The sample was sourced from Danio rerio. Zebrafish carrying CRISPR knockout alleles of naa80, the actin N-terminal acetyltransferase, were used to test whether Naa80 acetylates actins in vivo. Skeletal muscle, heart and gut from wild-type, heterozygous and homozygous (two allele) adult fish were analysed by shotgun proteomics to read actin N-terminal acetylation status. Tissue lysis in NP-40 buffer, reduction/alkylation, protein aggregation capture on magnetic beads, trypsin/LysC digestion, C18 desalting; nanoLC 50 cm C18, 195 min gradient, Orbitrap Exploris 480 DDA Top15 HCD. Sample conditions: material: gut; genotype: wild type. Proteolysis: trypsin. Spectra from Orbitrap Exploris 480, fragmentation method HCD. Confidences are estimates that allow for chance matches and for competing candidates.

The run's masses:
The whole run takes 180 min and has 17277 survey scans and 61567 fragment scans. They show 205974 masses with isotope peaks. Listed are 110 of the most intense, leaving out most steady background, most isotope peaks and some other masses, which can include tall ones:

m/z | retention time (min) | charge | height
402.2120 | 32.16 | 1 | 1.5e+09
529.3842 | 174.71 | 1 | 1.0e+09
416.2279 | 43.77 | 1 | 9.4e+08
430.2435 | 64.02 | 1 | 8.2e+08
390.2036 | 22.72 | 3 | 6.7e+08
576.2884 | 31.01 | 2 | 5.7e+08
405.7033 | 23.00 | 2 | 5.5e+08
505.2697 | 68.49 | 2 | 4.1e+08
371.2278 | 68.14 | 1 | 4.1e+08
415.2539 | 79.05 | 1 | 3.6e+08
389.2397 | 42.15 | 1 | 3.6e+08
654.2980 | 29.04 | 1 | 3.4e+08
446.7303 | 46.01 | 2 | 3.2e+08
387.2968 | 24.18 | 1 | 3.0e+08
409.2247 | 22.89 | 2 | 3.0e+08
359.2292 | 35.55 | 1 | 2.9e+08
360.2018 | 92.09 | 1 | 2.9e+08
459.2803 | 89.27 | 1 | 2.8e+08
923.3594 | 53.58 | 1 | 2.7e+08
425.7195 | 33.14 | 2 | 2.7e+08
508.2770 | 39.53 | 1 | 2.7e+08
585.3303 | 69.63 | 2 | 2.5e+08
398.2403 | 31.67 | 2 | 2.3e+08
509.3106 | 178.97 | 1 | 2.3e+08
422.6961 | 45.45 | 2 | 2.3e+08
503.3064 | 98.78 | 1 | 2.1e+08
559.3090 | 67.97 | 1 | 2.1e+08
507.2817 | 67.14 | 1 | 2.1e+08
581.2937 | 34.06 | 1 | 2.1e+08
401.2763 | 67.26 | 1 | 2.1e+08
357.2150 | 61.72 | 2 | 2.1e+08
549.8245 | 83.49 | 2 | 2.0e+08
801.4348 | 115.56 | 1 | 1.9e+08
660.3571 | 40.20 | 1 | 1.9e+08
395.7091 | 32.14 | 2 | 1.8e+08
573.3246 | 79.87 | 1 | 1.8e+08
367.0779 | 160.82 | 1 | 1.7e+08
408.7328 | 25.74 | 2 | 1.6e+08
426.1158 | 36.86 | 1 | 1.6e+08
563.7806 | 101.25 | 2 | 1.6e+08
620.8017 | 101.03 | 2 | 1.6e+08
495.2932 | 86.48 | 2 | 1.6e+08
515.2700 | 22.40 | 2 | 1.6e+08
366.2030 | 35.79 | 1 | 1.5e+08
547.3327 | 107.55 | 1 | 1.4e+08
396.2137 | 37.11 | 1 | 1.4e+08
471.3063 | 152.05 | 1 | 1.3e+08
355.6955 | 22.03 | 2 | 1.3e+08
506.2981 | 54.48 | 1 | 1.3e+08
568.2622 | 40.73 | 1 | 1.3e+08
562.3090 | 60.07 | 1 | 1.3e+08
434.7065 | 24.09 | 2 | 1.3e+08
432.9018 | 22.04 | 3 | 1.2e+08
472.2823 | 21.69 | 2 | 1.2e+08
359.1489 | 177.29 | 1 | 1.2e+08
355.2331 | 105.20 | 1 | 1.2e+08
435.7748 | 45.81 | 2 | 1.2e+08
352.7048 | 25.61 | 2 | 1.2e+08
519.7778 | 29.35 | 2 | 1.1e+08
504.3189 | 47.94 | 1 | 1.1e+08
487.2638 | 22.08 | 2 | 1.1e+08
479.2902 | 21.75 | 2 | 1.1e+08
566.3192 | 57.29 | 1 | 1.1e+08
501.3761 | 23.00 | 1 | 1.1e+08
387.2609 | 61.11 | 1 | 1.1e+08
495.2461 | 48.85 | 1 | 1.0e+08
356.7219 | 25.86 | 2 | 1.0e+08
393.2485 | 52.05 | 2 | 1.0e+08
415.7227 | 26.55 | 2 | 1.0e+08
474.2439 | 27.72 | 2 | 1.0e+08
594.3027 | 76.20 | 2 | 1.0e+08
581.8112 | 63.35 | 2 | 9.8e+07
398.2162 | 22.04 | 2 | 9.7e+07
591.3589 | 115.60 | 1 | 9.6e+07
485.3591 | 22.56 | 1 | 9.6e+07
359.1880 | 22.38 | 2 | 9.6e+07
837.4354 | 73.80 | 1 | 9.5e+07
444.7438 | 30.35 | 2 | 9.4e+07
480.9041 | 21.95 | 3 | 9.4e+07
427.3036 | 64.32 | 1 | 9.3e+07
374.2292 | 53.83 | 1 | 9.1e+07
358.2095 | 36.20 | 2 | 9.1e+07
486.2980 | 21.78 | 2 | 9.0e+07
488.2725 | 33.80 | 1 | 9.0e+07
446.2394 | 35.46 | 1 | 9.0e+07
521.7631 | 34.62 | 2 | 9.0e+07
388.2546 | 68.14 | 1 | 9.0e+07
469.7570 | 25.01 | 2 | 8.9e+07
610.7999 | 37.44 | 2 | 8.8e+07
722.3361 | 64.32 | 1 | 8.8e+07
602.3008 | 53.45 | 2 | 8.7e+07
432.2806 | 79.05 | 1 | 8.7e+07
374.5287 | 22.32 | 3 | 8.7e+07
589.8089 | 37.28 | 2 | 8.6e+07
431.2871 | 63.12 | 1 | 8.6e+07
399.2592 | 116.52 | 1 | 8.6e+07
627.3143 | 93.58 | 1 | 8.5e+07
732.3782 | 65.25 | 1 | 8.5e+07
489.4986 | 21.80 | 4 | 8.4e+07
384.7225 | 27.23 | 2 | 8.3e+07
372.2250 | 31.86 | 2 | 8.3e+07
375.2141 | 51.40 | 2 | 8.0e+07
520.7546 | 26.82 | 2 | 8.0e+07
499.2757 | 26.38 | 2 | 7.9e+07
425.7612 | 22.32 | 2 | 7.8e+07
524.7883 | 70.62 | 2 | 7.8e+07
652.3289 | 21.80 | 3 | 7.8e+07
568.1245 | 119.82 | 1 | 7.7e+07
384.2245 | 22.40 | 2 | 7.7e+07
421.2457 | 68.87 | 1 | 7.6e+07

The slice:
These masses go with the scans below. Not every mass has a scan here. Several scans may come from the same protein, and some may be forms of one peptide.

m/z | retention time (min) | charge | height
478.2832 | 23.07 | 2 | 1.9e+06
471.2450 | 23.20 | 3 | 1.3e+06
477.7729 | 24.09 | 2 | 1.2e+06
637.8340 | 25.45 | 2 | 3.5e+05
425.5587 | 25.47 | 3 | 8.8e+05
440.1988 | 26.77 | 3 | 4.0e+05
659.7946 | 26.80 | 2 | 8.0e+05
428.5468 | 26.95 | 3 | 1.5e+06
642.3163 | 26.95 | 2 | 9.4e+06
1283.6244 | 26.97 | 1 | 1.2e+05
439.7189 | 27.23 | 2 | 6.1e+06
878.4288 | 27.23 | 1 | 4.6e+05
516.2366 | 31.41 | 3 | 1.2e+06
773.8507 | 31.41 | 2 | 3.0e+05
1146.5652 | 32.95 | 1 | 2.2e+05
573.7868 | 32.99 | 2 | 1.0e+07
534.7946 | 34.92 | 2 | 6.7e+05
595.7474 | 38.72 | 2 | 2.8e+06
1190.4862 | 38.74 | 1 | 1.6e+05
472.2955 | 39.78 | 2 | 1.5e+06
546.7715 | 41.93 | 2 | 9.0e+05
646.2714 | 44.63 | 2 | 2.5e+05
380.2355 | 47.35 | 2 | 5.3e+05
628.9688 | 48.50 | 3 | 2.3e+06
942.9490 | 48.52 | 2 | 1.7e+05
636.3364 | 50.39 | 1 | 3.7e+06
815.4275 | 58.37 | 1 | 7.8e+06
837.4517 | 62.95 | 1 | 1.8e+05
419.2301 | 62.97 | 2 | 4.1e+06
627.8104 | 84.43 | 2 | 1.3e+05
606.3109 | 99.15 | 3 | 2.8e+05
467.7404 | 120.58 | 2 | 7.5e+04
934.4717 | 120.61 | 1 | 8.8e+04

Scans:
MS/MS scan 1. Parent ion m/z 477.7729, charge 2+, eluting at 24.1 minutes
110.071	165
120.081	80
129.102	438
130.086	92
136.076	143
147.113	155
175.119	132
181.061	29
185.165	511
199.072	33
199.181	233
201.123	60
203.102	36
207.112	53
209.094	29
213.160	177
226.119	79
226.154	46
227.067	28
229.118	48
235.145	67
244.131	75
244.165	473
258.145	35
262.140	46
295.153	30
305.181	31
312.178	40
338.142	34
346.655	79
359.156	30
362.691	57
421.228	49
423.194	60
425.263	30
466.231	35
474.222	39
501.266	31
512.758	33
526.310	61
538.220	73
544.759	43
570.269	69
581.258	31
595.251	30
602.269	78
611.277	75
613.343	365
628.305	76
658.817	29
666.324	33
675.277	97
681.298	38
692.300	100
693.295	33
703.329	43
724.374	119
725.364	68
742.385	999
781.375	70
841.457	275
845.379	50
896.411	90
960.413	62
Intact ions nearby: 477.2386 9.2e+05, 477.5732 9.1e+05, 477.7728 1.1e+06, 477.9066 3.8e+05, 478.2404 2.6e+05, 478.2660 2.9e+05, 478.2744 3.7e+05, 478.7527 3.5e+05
Possible sequences:
* IVESTLHR - high
Source protein: Dehydrogenase/reductase SDR family member 9 (dhrs9, Q6PBR3)
Assigned peaks:
| m/z | ion |
|---|---|
| 175.12 | y1 |
| 312.18 | y2 |
| 425.26 | y3 |
| 526.31 | y4 |
| 613.34 | y5 |
| 742.39 | y6 |
| 841.46 | y7 |
| 421.23 | y7²⁺ |
| 213.16 | b2 |
| 295.15 | y2-NH3 |
| 724.37 | y6-H2O |
| 725.36 | y6-NH3 |
| 362.69 | y6-H2O²⁺ |
| 185.17 | a2 |
| 201.12 | internal-VE-CO |
| 229.12 | internal-VE |
| 110.07 | imm. H |

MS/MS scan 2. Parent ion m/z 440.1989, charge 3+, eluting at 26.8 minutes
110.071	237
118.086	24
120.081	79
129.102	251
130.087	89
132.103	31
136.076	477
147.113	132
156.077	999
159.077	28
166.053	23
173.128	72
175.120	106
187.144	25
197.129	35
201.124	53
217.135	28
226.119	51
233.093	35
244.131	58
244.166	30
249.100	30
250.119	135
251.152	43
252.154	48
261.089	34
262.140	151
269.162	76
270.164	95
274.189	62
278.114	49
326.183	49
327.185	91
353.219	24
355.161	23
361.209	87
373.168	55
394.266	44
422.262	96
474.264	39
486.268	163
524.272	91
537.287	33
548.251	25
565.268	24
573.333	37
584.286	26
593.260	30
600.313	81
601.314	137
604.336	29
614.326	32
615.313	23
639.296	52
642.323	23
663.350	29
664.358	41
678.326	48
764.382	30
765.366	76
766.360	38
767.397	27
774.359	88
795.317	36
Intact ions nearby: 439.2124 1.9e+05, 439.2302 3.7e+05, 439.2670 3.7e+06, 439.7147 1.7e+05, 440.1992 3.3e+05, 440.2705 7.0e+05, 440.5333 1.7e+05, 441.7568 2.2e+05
Possible sequences:
* KDEYGSDYVDK - high
Source protein: Dehydrogenase/reductase SDR family member 9 (dhrs9, Q6PBR3)
Assigned peaks:
| m/z | ion |
|---|---|
| 147.11 | y1 |
| 262.14 | y2 |
| 361.21 | y3 |
| 524.27 | y4 |
| 639.30 | y5 |
| 244.13 | b2 |
| 593.26 | b5 |
| 795.32 | b7 |
| 129.10 | y1-H2O |
| 130.09 | y1-NH3 |
| 226.12 | b2-H2O |
| 355.16 | b3-H2O |
| 136.08 | imm. Y |

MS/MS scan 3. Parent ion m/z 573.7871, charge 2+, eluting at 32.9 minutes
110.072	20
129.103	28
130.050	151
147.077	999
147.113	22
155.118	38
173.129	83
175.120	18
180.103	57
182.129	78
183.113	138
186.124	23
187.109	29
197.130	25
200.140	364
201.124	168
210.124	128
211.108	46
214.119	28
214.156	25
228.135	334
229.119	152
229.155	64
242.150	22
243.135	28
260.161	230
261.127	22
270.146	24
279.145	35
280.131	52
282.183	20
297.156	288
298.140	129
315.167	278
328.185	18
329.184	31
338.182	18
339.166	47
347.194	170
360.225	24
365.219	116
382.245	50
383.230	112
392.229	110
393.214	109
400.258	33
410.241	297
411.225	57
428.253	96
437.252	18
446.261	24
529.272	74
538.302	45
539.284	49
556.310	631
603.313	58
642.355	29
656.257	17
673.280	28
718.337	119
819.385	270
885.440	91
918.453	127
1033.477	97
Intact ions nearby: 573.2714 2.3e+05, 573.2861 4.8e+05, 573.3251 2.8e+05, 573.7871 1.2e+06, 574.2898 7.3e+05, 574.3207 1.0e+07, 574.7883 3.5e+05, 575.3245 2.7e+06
Possible sequences:
* LDVTDNENVK - high
Source protein: Dehydrogenase/reductase SDR family member 9 (dhrs9, Q6PBR3)
Assigned peaks:
| m/z | ion |
|---|---|
| 147.11 | y1 |
| 360.23 | y3 |
| 603.31 | y5 |
| 718.34 | y6 |
| 819.39 | y7 |
| 918.45 | y8 |
| 1033.48 | y9 |
| 229.12 | b2 |
| 328.19 | b3 |
| 129.10 | y1-H2O |
| 229.16 | y2-NH3 |
| 211.11 | b2-H2O |
| 411.23 | b4-H2O |
| 201.12 | a2 |

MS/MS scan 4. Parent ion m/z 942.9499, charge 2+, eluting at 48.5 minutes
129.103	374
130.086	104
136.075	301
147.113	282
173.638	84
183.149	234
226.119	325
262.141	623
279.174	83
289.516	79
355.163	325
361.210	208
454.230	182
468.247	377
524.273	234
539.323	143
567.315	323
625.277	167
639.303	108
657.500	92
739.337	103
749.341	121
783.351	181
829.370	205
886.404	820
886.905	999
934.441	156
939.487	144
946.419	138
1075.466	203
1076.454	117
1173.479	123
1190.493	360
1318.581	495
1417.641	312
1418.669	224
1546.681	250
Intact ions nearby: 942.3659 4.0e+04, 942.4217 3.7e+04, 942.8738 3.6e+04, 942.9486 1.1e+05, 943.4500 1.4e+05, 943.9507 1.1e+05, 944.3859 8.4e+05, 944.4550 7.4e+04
Compared with scan 2, this peptide measures about 566.31 Da heavier. Recurring here: that scan's y1, y2, y3, y4 and y5.
Possible sequences:
* LPQEVKDEYGSDYVDK - high
Source protein: Dehydrogenase/reductase SDR family member 9 (dhrs9, Q6PBR3)
Assigned peaks:
| m/z | ion |
|---|---|
| 147.11 | y1 |
| 262.14 | y2 |
| 361.21 | y3 |
| 524.27 | y4 |
| 639.30 | y5 |
| 783.35 | y7 |
| 946.42 | y8 |
| 1075.47 | y9 |
| 1190.49 | y10 |
| 1318.58 | y11 |
| 1417.64 | y12 |
| 1546.68 | y13 |
| 886.40 | y15²⁺ |
| 468.25 | b4 |
| 567.32 | b5 |
| 939.49 | b8 |
| 129.10 | y1-H2O |
| 130.09 | y1-NH3 |
| 1173.48 | y10-NH3 |
| 829.37 | y14-NH3²⁺ |
| 183.15 | a2 |
| 539.32 | a5 |
| 934.44 | precursor-NH3²⁺ |
| 226.12 | internal-PQ |
| 355.16 | internal-PQE |
| 454.23 | internal-PQEV |
| 136.08 | imm. Y |
| 886.91 | y15²⁺ isotope |

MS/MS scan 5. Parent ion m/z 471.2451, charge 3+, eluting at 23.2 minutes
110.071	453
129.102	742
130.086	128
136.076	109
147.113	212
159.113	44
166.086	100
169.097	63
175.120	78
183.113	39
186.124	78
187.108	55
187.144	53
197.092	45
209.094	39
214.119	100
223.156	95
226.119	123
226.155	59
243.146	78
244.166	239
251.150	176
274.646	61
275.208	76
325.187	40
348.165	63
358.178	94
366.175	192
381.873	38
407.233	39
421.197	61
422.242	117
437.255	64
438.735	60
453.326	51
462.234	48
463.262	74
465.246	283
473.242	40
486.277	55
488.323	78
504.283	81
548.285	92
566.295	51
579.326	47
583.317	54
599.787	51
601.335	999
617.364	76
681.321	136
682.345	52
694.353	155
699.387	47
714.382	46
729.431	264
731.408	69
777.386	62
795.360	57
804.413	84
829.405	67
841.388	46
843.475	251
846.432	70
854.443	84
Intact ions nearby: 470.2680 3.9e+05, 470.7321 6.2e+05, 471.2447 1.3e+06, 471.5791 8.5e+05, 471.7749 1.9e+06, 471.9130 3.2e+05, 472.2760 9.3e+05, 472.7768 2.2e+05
Possible sequences:
* HLDVTDNENVKK - high
Source protein: Dehydrogenase/reductase SDR family member 9 (dhrs9, Q6PBR3)
Assigned peaks:
| m/z | ion |
|---|---|
| 147.11 | y1 |
| 275.21 | y2 |
| 488.32 | y4 |
| 617.36 | y5 |
| 731.41 | y6 |
| 846.43 | y7 |
| 251.15 | b2 |
| 366.18 | b3 |
| 465.25 | b4 |
| 566.30 | b5 |
| 681.32 | b6 |
| 795.36 | b7 |
| 129.10 | y1-H2O |
| 130.09 | y1-NH3 |
| 714.38 | y6-NH3 |
| 829.41 | y7-NH3 |
| 348.17 | b3-H2O |
| 548.29 | b5-H2O |
| 274.65 | b5-H2O²⁺ |
| 223.16 | a2 |
| 437.26 | a4 |
| 110.07 | imm. H |

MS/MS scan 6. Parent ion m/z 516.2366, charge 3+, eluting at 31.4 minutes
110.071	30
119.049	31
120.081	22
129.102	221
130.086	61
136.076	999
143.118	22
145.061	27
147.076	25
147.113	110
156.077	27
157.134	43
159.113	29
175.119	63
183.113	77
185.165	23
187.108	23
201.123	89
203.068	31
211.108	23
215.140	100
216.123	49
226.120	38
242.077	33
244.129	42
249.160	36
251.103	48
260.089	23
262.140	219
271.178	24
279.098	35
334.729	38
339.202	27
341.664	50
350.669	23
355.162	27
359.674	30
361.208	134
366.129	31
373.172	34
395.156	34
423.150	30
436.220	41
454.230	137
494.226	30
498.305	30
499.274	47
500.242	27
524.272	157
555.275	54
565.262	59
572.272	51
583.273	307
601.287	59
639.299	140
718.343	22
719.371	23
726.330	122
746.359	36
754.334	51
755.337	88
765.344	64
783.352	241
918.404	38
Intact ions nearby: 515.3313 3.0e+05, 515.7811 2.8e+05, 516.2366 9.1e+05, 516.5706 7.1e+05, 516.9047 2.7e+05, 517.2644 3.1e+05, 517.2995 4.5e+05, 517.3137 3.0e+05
Against scan 2, the neutral mass is about 228.11 Da heavier. The peaks in common include scan 2's y1, y2, y3, y4 and y5.
Possible sequences:
* EVKDEYGSDYVDK - high
Source protein: Dehydrogenase/reductase SDR family member 9 (dhrs9, Q6PBR3)
Assigned peaks:
| m/z | ion |
|---|---|
| 147.11 | y1 |
| 262.14 | y2 |
| 361.21 | y3 |
| 524.27 | y4 |
| 639.30 | y5 |
| 726.33 | y6 |
| 783.35 | y7 |
| 601.29 | b5 |
| 129.10 | y1-H2O |
| 130.09 | y1-NH3 |
| 244.13 | y2-H2O |
| 765.34 | y7-H2O |
| 211.11 | b2-H2O |
| 339.20 | b3-H2O |
| 454.23 | b4-H2O |
| 583.27 | b5-H2O |
| 201.12 | a2 |
| 145.06 | internal-GS |
| 203.07 | internal-SD |
| 242.08 | internal-GSD-H2O |
| 251.10 | internal-DY-CO |
| 260.09 | internal-GSD |
| 279.10 | internal-DY |
| 355.16 | internal-KDE-H2O |
| 366.13 | internal-SDY |
| 373.17 | internal-KDE |
| 423.15 | internal-YGSD |
| 136.08 | imm. Y |

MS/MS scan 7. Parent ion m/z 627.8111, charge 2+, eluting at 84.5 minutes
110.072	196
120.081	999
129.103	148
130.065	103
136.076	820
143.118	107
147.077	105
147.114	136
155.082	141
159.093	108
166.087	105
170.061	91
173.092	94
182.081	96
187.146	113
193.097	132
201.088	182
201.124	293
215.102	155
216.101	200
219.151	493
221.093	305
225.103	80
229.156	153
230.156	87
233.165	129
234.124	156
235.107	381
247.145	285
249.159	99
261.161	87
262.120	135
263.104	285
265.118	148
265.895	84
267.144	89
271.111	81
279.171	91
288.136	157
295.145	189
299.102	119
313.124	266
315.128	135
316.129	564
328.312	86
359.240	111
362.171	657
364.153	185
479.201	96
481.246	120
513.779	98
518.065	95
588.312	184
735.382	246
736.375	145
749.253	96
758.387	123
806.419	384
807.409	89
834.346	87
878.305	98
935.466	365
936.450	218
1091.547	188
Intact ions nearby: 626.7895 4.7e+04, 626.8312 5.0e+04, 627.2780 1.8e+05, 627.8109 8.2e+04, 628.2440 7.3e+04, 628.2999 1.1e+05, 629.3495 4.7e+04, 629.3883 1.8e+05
Possible sequences:
* YGVEAFNDALR - high
Source protein: Dehydrogenase/reductase SDR family member 9 (dhrs9, Q6PBR3)
Assigned peaks:
| m/z | ion |
|---|---|
| 359.24 | y3 |
| 588.31 | y5 |
| 735.38 | y6 |
| 806.42 | y7 |
| 935.47 | y8 |
| 1091.55 | y10 |
| 221.09 | b2 |
| 193.10 | a2 |
| 120.08 | imm. F |
| 136.08 | imm. Y |

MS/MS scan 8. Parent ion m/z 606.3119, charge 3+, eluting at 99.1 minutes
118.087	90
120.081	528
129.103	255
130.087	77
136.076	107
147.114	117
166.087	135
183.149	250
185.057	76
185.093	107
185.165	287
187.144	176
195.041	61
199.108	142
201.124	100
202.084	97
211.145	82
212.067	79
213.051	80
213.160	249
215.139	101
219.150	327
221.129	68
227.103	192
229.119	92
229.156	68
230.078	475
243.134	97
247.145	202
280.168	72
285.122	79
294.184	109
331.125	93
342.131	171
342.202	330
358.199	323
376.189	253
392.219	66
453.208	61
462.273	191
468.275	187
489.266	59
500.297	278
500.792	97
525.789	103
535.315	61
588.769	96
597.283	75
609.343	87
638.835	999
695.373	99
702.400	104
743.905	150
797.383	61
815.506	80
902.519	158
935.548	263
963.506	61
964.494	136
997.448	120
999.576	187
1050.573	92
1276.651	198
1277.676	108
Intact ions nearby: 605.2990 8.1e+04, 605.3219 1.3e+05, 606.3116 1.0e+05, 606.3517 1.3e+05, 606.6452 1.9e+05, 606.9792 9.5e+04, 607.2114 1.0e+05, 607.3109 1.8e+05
Possible sequences:
* DNTPLPEDPTKFPAFK - high
Source protein: F11 receptor, tandem duplicate 1 isoform X1 (f11r.1, A0AC58JHH1)
Assigned peaks:
| m/z | ion |
|---|---|
| 147.11 | y1 |
| 294.18 | y2 |
| 462.27 | y4 |
| 609.34 | y5 |
| 935.55 | y8 |
| 468.28 | y8²⁺ |
| 1050.57 | y9 |
| 525.79 | y9²⁺ |
| 1276.65 | y11 |
| 638.84 | y11²⁺ |
| 695.37 | y12²⁺ |
| 743.91 | y13²⁺ |
| 230.08 | b2 |
| 331.13 | b3 |
| 129.10 | y1-H2O |
| 130.09 | y1-NH3 |
| 212.07 | b2-H2O |
| 213.05 | b2-NH3 |
| 202.08 | a2 |
| 342.13 | internal-PED |
| 120.08 | imm. F |

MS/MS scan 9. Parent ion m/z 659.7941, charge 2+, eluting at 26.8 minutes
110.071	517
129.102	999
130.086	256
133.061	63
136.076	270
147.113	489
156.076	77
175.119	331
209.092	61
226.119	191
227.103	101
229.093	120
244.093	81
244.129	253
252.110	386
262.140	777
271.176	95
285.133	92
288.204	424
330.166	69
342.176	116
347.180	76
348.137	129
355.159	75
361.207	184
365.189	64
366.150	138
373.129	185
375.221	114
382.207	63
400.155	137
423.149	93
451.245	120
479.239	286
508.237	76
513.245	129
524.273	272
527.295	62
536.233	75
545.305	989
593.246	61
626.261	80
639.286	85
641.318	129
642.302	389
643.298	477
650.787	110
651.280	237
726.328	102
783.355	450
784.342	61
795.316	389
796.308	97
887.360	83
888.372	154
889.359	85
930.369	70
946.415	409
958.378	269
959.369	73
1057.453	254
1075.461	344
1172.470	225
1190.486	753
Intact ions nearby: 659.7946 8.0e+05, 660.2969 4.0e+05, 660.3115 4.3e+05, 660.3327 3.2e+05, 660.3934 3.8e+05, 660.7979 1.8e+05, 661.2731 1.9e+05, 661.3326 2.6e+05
Same neutral mass as scan 2, at another charge and at about the same time. Recurring here: scan 2's b2, b5, b7, y1, y2, y3 and y4.
Possible sequences:
* KDEYGSDYVDK - high
Source protein: Dehydrogenase/reductase SDR family member 9 (dhrs9, Q6PBR3)
Assigned peaks:
| m/z | ion |
|---|---|
| 147.11 | y1 |
| 262.14 | y2 |
| 361.21 | y3 |
| 524.27 | y4 |
| 726.33 | y6 |
| 783.36 | y7 |
| 946.42 | y8 |
| 1075.46 | y9 |
| 1190.49 | y10 |
| 244.13 | b2 |
| 536.23 | b4 |
| 593.25 | b5 |
| 795.32 | b7 |
| 958.38 | b8 |
| 1057.45 | b9 |
| 1172.47 | b10 |
| 129.10 | y1-H2O |
| 130.09 | y1-NH3 |
| 226.12 | b2-H2O |
| 227.10 | b2-NH3 |
| 355.16 | b3-H2O |
| 508.24 | a4 |
| 650.79 | precursor-H2O²⁺ |
| 651.28 | precursor-NH3²⁺ |
| 423.15 | internal-YGSD |
| 136.08 | imm. Y |

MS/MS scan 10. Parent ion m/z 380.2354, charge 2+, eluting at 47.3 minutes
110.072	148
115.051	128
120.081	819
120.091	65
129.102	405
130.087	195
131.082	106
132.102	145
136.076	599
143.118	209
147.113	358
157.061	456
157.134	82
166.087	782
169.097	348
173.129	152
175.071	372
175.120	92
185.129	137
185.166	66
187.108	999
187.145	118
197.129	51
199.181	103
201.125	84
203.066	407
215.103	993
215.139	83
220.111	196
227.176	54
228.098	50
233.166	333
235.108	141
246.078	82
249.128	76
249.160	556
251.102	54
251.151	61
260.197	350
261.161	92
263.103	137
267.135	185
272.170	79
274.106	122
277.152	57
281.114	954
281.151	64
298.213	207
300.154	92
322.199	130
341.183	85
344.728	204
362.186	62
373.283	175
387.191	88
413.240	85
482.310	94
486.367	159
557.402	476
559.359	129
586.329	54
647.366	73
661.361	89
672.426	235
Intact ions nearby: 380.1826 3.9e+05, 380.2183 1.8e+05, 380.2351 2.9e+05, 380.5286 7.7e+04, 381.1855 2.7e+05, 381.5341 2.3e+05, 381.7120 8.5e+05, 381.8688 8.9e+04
Possible sequences:
* SDALLLK - high
Source protein: Dehydrogenase/reductase SDR family member 9 (dhrs9, Q6PBR3)
Assigned peaks:
| m/z | ion |
|---|---|
| 147.11 | y1 |
| 260.20 | y2 |
| 373.28 | y3 |
| 486.37 | y4 |
| 557.40 | y5 |
| 672.43 | y6 |
| 203.07 | b2 |
| 274.11 | b3 |
| 387.19 | b4 |
| 129.10 | y1-H2O |
| 130.09 | y1-NH3 |
| 175.07 | a2 |
| 298.21 | internal-ALL |
| 300.15 | internal-DAL |
| 413.24 | internal-DALL |

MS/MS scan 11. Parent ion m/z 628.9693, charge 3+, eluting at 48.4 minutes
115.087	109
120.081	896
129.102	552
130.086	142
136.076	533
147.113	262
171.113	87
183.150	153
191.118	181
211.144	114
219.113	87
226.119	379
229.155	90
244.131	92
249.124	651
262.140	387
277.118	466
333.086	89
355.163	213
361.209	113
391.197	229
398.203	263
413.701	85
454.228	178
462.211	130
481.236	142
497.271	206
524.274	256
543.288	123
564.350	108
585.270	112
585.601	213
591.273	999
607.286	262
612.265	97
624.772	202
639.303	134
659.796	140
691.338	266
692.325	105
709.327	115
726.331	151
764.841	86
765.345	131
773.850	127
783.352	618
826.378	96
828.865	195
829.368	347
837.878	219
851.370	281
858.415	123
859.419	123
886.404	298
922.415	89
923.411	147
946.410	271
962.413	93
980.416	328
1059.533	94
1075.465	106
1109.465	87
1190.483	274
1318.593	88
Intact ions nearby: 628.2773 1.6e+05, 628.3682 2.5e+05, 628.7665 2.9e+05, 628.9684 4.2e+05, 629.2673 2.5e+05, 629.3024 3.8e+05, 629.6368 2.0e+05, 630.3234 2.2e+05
Same neutral mass as scan 4, at another charge and at about the same time. Shared peaks include scan 4's y4, y5, y7, y8, y9, y10, y11 and y15²⁺.
Possible sequences:
* LPQEVKDEYGSDYVDK - high
Source protein: Dehydrogenase/reductase SDR family member 9 (dhrs9, Q6PBR3)
Assigned peaks:
| m/z | ion |
|---|---|
| 147.11 | y1 |
| 262.14 | y2 |
| 361.21 | y3 |
| 524.27 | y4 |
| 639.30 | y5 |
| 726.33 | y6 |
| 783.35 | y7 |
| 946.41 | y8 |
| 1075.47 | y9 |
| 1190.48 | y10 |
| 1318.59 | y11 |
| 659.80 | y11²⁺ |
| 709.33 | y12²⁺ |
| 773.85 | y13²⁺ |
| 837.88 | y14²⁺ |
| 886.40 | y15²⁺ |
| 591.27 | y15³⁺ |
| 211.14 | b2 |
| 129.10 | y1-H2O |
| 130.09 | y1-NH3 |
| 244.13 | y2-H2O |
| 765.35 | y7-H2O |
| 764.84 | y13-H2O²⁺ |
| 828.87 | y14-H2O²⁺ |
| 829.37 | y14-NH3²⁺ |
| 183.15 | a2 |
| 355.16 | internal-PQE |
| 454.23 | internal-PQEV |
| 136.08 | imm. Y |

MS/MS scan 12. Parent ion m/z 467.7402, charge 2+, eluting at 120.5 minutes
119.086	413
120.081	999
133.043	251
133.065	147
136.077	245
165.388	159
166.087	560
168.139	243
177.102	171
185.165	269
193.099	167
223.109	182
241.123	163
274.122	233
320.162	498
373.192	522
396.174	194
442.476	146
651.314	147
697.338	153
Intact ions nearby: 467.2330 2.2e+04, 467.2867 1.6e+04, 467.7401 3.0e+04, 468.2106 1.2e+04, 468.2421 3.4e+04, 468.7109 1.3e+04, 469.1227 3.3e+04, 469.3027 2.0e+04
Possible sequences:
* VLC[Carbamidomethyl]IEPGF - fairly high
Source protein: Dehydrogenase/reductase SDR family member 9 (dhrs9, Q6PBR3)
Assigned peaks:
| m/z | ion |
|---|---|
| 166.09 | y1 |
| 223.11 | y2 |
| 320.16 | y3 |
| 373.19 | b3 |
| 185.17 | a2 |
| 274.12 | internal-LC[Carbamidomethyl] |
| 120.08 | imm. F |
| 133.04 | imm. C(cam) |

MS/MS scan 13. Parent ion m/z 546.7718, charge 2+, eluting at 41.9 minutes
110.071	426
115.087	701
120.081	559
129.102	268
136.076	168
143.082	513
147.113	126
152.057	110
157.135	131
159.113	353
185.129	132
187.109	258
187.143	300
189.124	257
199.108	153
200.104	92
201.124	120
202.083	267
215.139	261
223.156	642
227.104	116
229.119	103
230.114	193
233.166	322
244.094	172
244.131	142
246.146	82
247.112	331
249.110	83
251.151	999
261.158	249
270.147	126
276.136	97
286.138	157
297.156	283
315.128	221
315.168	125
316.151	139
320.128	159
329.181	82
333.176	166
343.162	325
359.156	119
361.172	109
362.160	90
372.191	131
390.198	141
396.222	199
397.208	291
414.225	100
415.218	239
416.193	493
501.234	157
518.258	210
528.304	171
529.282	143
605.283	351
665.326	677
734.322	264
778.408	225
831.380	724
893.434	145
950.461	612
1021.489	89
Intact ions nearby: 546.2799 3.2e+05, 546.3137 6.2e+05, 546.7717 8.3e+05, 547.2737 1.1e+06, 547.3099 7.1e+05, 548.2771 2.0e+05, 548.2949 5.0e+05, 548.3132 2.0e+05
Possible sequences:
* AAGDIFQENK - high
Source protein: Solute carrier family 34 member 2a (slc34a2a, Q9PTQ8)
Assigned peaks:
| m/z | ion |
|---|---|
| 147.11 | y1 |
| 261.16 | y2 |
| 390.20 | y3 |
| 518.26 | y4 |
| 665.33 | y5 |
| 778.41 | y6 |
| 893.43 | y7 |
| 950.46 | y8 |
| 1021.49 | y9 |
| 143.08 | b2 |
| 200.10 | b3 |
| 315.13 | b4 |
| 129.10 | y1-H2O |
| 244.13 | y2-NH3 |
| 372.19 | y3-H2O |
| 501.23 | y4-NH3 |
| 115.09 | a2 |
| 244.09 | internal-AGD |
| 286.14 | internal-GDI |
| 120.08 | imm. F |

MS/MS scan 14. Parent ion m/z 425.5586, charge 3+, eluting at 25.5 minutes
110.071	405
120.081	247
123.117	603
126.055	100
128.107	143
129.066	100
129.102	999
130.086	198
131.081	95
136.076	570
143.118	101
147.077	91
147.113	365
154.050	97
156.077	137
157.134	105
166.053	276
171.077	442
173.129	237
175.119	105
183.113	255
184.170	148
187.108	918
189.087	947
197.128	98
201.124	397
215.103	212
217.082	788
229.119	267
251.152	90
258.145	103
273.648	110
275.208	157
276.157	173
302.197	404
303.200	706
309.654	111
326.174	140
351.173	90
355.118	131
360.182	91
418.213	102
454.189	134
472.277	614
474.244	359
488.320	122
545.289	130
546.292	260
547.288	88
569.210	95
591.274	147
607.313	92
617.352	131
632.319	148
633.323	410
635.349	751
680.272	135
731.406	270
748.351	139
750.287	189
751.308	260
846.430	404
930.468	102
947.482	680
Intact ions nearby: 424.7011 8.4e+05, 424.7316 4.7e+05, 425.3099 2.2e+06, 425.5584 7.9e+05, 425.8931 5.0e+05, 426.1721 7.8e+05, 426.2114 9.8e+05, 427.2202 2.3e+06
Against scan 3, this peptide measures about 128.09 Da heavier. Shared peaks include scan 3's b2 and y1. Shifted by that mass: scan 3's y3 to 488.32 (y4 here), y5 to 731.41 (y6 here), y6 to 846.43 (y7 here), y7 to 947.48 (y8 here).
Possible sequences:
* LDVTDNENVKK - high
Source protein: Dehydrogenase/reductase SDR family member 9 (dhrs9, Q6PBR3)
Assigned peaks:
| m/z | ion |
|---|---|
| 147.11 | y1 |
| 275.21 | y2 |
| 488.32 | y4 |
| 731.41 | y6 |
| 846.43 | y7 |
| 947.48 | y8 |
| 474.24 | y8²⁺ |
| 229.12 | b2 |
| 129.10 | y1-H2O |
| 130.09 | y1-NH3 |
| 201.12 | a2 |

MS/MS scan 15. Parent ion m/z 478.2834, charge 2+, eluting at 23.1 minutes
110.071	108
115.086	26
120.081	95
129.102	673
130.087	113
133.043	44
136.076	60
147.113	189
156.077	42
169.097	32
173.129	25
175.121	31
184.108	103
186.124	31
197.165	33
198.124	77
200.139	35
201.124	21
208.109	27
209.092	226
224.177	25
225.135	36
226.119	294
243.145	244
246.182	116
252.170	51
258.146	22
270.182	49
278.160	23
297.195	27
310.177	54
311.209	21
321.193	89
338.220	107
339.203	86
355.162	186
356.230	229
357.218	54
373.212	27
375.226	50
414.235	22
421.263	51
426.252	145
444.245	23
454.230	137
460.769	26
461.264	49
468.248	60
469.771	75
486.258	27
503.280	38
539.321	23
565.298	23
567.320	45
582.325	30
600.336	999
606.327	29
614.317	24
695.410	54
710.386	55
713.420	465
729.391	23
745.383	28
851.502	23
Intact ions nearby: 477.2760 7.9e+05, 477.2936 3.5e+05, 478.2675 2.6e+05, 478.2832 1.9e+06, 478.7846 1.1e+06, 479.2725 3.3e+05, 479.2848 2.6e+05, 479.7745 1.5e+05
Possible sequences:
* NKLPQEVK - high
Source protein: Dehydrogenase/reductase SDR family member 9 (dhrs9, Q6PBR3)
Assigned peaks:
| m/z | ion |
|---|---|
| 147.11 | y1 |
| 246.18 | y2 |
| 375.23 | y3 |
| 503.28 | y4 |
| 600.34 | y5 |
| 713.42 | y6 |
| 421.26 | y7²⁺ |
| 243.15 | b2 |
| 356.23 | b3 |
| 710.39 | b6 |
| 129.10 | y1-H2O |
| 130.09 | y1-NH3 |
| 486.26 | y4-NH3 |
| 582.33 | y5-H2O |
| 695.41 | y6-H2O |
| 225.14 | b2-H2O |
| 226.12 | b2-NH3 |
| 338.22 | b3-H2O |
| 339.20 | b3-NH3 |
| 469.77 | precursor-NH3²⁺ |
| 355.16 | internal-PQE |
| 454.23 | internal-PQEV |
| 468.25 | internal-LPQE |

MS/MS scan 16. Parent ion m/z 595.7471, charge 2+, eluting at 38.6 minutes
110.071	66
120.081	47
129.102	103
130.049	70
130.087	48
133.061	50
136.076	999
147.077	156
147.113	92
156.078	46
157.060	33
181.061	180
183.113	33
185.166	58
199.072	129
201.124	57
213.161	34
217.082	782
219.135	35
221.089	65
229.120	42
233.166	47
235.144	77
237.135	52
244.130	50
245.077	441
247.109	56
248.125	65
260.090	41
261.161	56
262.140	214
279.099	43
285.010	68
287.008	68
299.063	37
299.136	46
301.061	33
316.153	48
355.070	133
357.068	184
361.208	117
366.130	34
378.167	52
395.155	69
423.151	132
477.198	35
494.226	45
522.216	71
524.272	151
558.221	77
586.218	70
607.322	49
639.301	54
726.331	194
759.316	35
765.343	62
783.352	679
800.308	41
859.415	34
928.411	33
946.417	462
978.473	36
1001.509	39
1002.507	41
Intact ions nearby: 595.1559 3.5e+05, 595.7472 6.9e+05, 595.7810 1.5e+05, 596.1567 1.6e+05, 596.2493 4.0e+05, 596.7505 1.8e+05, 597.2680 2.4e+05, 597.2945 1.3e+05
Against scan 9, the neutral mass is about 128.09 Da lighter. The peaks in common include scan 9's y1, y2, y3, y4, y6, y7 and y8.
Possible sequences:
* DEYGSDYVDK - high
Source protein: Dehydrogenase/reductase SDR family member 9 (dhrs9, Q6PBR3)
Assigned peaks:
| m/z | ion |
|---|---|
| 147.11 | y1 |
| 262.14 | y2 |
| 361.21 | y3 |
| 524.27 | y4 |
| 639.30 | y5 |
| 726.33 | y6 |
| 783.35 | y7 |
| 946.42 | y8 |
| 245.08 | b2 |
| 129.10 | y1-H2O |
| 130.09 | y1-NH3 |
| 244.13 | y2-H2O |
| 765.34 | y7-H2O |
| 928.41 | y8-H2O |
| 217.08 | a2 |
| 260.09 | internal-GSD |
| 279.10 | internal-DY |
| 366.13 | internal-SDY |
| 378.17 | internal-DYV |
| 423.15 | internal-YGSD |
| 136.08 | imm. Y |

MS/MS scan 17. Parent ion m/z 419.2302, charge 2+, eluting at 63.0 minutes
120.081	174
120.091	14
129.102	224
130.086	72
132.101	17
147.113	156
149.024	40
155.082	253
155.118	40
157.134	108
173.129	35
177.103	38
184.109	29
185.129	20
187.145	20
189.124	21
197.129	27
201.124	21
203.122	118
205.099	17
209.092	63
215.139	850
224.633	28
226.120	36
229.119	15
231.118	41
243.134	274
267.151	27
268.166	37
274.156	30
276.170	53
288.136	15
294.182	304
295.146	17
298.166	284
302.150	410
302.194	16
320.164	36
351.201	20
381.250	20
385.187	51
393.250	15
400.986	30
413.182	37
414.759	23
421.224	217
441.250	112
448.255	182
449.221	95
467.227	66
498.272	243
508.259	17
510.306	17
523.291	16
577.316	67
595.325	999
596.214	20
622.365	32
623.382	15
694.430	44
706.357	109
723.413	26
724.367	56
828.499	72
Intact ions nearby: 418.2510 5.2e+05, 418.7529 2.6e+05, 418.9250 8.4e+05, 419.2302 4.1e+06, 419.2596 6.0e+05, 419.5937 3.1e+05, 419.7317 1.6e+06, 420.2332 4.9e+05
Possible sequences:
* IEPGFFK - high
Source protein: Dehydrogenase/reductase SDR family member 9 (dhrs9, Q6PBR3)
Assigned peaks:
| m/z | ion |
|---|---|
| 147.11 | y1 |
| 294.18 | y2 |
| 441.25 | y3 |
| 498.27 | y4 |
| 595.33 | y5 |
| 298.17 | y5²⁺ |
| 724.37 | y6 |
| 243.13 | b2 |
| 129.10 | y1-H2O |
| 130.09 | y1-NH3 |
| 276.17 | y2-H2O |
| 706.36 | y6-H2O |
| 215.14 | a2 |
| 155.08 | internal-PG |
| 177.10 | internal-GF-CO |
| 205.10 | internal-GF |
| 267.15 | internal-FF-CO |
| 295.15 | internal-FF |
| 302.15 | internal-PGF |
| 449.22 | internal-PGFF |
| 120.08 | imm. F |

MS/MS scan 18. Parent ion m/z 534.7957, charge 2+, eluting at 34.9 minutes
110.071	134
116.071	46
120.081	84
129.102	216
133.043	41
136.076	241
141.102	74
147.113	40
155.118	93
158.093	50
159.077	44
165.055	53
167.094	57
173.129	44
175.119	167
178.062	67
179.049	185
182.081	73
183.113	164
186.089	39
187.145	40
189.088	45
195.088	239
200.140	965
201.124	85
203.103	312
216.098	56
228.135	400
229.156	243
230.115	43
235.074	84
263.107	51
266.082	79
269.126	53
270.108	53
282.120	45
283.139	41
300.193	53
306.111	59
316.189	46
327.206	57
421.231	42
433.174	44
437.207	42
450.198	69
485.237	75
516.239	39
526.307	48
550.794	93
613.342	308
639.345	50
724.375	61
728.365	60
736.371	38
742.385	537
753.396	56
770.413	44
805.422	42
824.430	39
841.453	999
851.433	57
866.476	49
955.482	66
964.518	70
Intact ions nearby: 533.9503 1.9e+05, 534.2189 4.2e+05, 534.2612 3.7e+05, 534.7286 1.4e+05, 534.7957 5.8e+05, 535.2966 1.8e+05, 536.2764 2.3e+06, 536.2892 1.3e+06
Compared with scan 1, this peptide measures about 114.05 Da heavier. The peaks in common include that scan's y1, y4, y5, y6, y7 and y7²⁺. Shifted by that mass: scan 1's b2 to 327.21 (b3 here).
Possible sequences:
* NIVESTLHR - high
Source protein: Dehydrogenase/reductase SDR family member 9 (dhrs9, Q6PBR3)
Assigned peaks:
| m/z | ion |
|---|---|
| 175.12 | y1 |
| 526.31 | y4 |
| 613.34 | y5 |
| 742.39 | y6 |
| 841.45 | y7 |
| 421.23 | y7²⁺ |
| 228.14 | b2 |
| 327.21 | b3 |
| 158.09 | y1-NH3 |
| 724.38 | y6-H2O |
| 824.43 | y7-NH3 |
| 200.14 | a2 |
| 189.09 | internal-ST |
| 110.07 | imm. H |

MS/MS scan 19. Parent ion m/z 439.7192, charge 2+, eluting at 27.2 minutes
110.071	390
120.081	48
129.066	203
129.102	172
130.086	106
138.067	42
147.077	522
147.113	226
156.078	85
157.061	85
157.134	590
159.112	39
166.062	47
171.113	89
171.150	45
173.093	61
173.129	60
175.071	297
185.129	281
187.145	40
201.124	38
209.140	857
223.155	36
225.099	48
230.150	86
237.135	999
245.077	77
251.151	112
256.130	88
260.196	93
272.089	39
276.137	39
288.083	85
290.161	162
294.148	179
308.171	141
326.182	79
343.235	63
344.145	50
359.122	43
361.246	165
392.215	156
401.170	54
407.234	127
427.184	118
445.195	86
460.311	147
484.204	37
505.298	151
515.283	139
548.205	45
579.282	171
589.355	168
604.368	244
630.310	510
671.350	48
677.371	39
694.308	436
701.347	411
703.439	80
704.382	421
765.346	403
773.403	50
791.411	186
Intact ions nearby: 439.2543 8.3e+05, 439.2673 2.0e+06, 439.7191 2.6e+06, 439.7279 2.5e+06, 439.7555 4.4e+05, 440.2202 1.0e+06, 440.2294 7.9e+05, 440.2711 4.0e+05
Possible sequences:
* LADGDLM[Oxidation]K - high
Source protein: Dehydrogenase/reductase SDR family member 9 (dhrs9, Q6PBR3)
Assigned peaks:
| m/z | ion |
|---|---|
| 147.11 | y1 |
| 294.15 | y2 |
| 407.23 | y3 |
| 579.28 | y5 |
| 694.31 | y6 |
| 765.35 | y7 |
| 185.13 | b2 |
| 129.10 | y1-H2O |
| 130.09 | y1-NH3 |
| 230.15 | y2-CH4SO |
| 276.14 | y2-H2O |
| 343.24 | y3-CH4SO |
| 515.28 | y5-CH4SO |
| 630.31 | y6-CH4SO |
| 701.35 | y7-CH4SO |
| 157.13 | a2 |
| 288.08 | internal-DGD |
| 359.12 | internal-ADGD |
| 401.17 | internal-DGDL |

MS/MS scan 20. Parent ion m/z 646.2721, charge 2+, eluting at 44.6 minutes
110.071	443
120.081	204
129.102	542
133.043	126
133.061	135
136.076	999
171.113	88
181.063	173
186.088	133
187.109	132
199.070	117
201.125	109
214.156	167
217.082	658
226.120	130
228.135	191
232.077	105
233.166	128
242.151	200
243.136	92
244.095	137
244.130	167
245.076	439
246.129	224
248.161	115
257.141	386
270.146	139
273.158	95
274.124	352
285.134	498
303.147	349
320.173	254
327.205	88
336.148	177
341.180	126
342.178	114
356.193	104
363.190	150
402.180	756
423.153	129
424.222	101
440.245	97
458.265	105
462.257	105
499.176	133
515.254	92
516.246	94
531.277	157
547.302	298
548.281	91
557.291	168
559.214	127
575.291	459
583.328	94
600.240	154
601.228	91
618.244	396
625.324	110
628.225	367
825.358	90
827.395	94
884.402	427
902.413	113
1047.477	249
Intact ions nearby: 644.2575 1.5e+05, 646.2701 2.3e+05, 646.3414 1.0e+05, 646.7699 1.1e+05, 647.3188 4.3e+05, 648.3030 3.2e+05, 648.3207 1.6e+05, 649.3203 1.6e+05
Compared with scan 16, the neutral mass is about 101.05 Da heavier. The peaks in common include scan 16's b2. Moved by the same mass: that scan's y1 to 248.16 (y2 here), y2 to 363.19 (y3 here), y3 to 462.26 (y4 here), y4 to 625.32 (y5 here), y7 to 884.40 (y8 here).
Possible sequences:
* DEYGSDYVDKT - fairly high
Source protein: Dehydrogenase/reductase SDR family member 9 (dhrs9, Q6PBR3)
Assigned peaks:
| m/z | ion |
|---|---|
| 248.16 | y2 |
| 363.19 | y3 |
| 462.26 | y4 |
| 625.32 | y5 |
| 884.40 | y8 |
| 1047.48 | y9 |
| 245.08 | b2 |
| 217.08 | a2 |
| 423.15 | internal-YGSD |
| 136.08 | imm. Y |

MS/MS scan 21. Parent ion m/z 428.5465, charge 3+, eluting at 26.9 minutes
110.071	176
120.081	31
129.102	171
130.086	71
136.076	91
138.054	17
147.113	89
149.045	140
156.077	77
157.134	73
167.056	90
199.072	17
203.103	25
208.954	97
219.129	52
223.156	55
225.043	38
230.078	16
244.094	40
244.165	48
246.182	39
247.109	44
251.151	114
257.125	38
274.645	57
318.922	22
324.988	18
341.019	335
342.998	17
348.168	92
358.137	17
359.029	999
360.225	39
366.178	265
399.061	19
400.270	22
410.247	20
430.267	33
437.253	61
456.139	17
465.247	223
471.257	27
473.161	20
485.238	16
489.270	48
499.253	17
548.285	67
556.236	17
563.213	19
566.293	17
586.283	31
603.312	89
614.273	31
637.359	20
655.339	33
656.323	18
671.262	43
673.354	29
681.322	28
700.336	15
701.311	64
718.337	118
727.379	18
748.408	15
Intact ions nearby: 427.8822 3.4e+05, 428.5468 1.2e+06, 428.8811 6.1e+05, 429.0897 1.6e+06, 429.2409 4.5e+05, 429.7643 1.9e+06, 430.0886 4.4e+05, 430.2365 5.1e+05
Compared with scan 5, this peptide measures about 128.10 Da lighter. The peaks in common include scan 5's b2, b3, b4, b5, b6 and y1. Shifted by that mass: scan 5's y4 to 360.23 (y3 here), y5 to 489.27 (y4 here), y6 to 603.31 (y5 here), y7 to 718.34 (y6 here).
Possible sequences:
* HLDVTDNENVK - high
Source protein: Dehydrogenase/reductase SDR family member 9 (dhrs9, Q6PBR3)
Assigned peaks:
| m/z | ion |
|---|---|
| 147.11 | y1 |
| 246.18 | y2 |
| 360.23 | y3 |
| 489.27 | y4 |
| 603.31 | y5 |
| 718.34 | y6 |
| 251.15 | b2 |
| 366.18 | b3 |
| 465.25 | b4 |
| 566.29 | b5 |
| 681.32 | b6 |
| 129.10 | y1-H2O |
| 130.09 | y1-NH3 |
| 471.26 | y4-H2O |
| 586.28 | y5-NH3 |
| 701.31 | y6-NH3 |
| 348.17 | b3-H2O |
| 548.29 | b5-H2O |
| 274.65 | b5-H2O²⁺ |
| 223.16 | a2 |
| 437.25 | a4 |
| 358.14 | internal-NEN |
| 473.16 | internal-DNEN |
| 110.07 | imm. H |

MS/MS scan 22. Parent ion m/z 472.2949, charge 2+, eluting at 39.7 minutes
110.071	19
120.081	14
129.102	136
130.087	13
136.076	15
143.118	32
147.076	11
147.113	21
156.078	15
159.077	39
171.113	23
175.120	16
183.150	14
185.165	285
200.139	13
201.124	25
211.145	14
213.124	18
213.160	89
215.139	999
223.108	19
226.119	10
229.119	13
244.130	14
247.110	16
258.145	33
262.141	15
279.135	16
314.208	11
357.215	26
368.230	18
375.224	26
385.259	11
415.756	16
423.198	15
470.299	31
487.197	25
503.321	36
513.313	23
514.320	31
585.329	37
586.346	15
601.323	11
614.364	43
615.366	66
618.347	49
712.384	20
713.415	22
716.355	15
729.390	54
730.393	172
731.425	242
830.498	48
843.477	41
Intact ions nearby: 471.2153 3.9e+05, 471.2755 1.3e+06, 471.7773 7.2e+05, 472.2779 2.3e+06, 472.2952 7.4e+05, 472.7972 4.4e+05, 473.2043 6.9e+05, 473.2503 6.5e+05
Possible sequences:
* LVLDKLDK - high
Source protein: GTP cyclohydrolase 1 feedback regulatory protein (gchfr, Q6PBT6)
Assigned peaks:
| m/z | ion |
|---|---|
| 147.11 | y1 |
| 262.14 | y2 |
| 375.22 | y3 |
| 503.32 | y4 |
| 618.35 | y5 |
| 731.43 | y6 |
| 830.50 | y7 |
| 415.76 | y7²⁺ |
| 213.16 | b2 |
| 129.10 | y1-H2O |
| 130.09 | y1-NH3 |
| 244.13 | y2-H2O |
| 357.22 | y3-H2O |
| 601.32 | y5-NH3 |
| 713.42 | y6-H2O |
| 185.17 | a2 |
| 470.30 | internal-LDKL |

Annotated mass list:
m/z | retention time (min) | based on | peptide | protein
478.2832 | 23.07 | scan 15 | NKLPQEVK | dhrs9
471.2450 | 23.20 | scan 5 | HLDVTDNENVKK | dhrs9
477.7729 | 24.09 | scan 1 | IVESTLHR | dhrs9
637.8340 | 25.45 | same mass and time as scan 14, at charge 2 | LDVTDNENVKK | dhrs9
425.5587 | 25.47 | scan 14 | LDVTDNENVKK | dhrs9
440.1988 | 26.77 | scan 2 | KDEYGSDYVDK | dhrs9
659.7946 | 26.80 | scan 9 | KDEYGSDYVDK | dhrs9
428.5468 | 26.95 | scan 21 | HLDVTDNENVK | dhrs9
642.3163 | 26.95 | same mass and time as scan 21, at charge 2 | HLDVTDNENVK | dhrs9
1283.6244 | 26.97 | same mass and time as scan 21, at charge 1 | HLDVTDNENVK | dhrs9
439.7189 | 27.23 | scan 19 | LADGDLM[Oxidation]K | dhrs9
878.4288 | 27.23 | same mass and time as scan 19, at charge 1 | LADGDLM[Oxidation]K | dhrs9
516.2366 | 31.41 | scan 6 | EVKDEYGSDYVDK | dhrs9
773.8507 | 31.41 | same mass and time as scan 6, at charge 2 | EVKDEYGSDYVDK | dhrs9
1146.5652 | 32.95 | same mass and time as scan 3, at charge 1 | LDVTDNENVK | dhrs9
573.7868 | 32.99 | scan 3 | LDVTDNENVK | dhrs9
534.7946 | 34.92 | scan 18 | NIVESTLHR | dhrs9
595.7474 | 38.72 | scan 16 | DEYGSDYVDK | dhrs9
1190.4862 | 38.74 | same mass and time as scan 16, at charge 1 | DEYGSDYVDK | dhrs9
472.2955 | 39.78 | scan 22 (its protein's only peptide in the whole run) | LVLDKLDK | gchfr (rests on one peptide)
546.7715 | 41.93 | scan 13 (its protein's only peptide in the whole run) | AAGDIFQENK | slc34a2a (rests on one peptide)
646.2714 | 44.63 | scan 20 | DEYGSDYVDKT | dhrs9
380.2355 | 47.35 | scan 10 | SDALLLK | dhrs9
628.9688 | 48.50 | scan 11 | LPQEVKDEYGSDYVDK | dhrs9
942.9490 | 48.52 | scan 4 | LPQEVKDEYGSDYVDK | dhrs9
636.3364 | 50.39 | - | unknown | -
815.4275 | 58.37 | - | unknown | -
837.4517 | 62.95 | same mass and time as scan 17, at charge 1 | IEPGFFK | dhrs9
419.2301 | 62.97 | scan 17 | IEPGFFK | dhrs9
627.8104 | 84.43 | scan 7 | YGVEAFNDALR | dhrs9
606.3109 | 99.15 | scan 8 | DNTPLPEDPTKFPAFK | f11r.1
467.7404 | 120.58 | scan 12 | VLC[Carbamidomethyl]IEPGF | dhrs9
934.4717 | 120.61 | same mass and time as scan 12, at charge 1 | VLC[Carbamidomethyl]IEPGF | dhrs9

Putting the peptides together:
- Scans 1, 2, 3, 4, 5, 6, 7, 9, 10, 11, 12, 14, 15, 16, 17, 18, 19, 20 and 21: 17 peptides of Dehydrogenase/reductase SDR family member 9 (dhrs9, Q6PBR3). These scans cover residues 81-92, 181-191, 201-210, 217-225, 228-246, 257-264 and 303-309 of its 319 residues.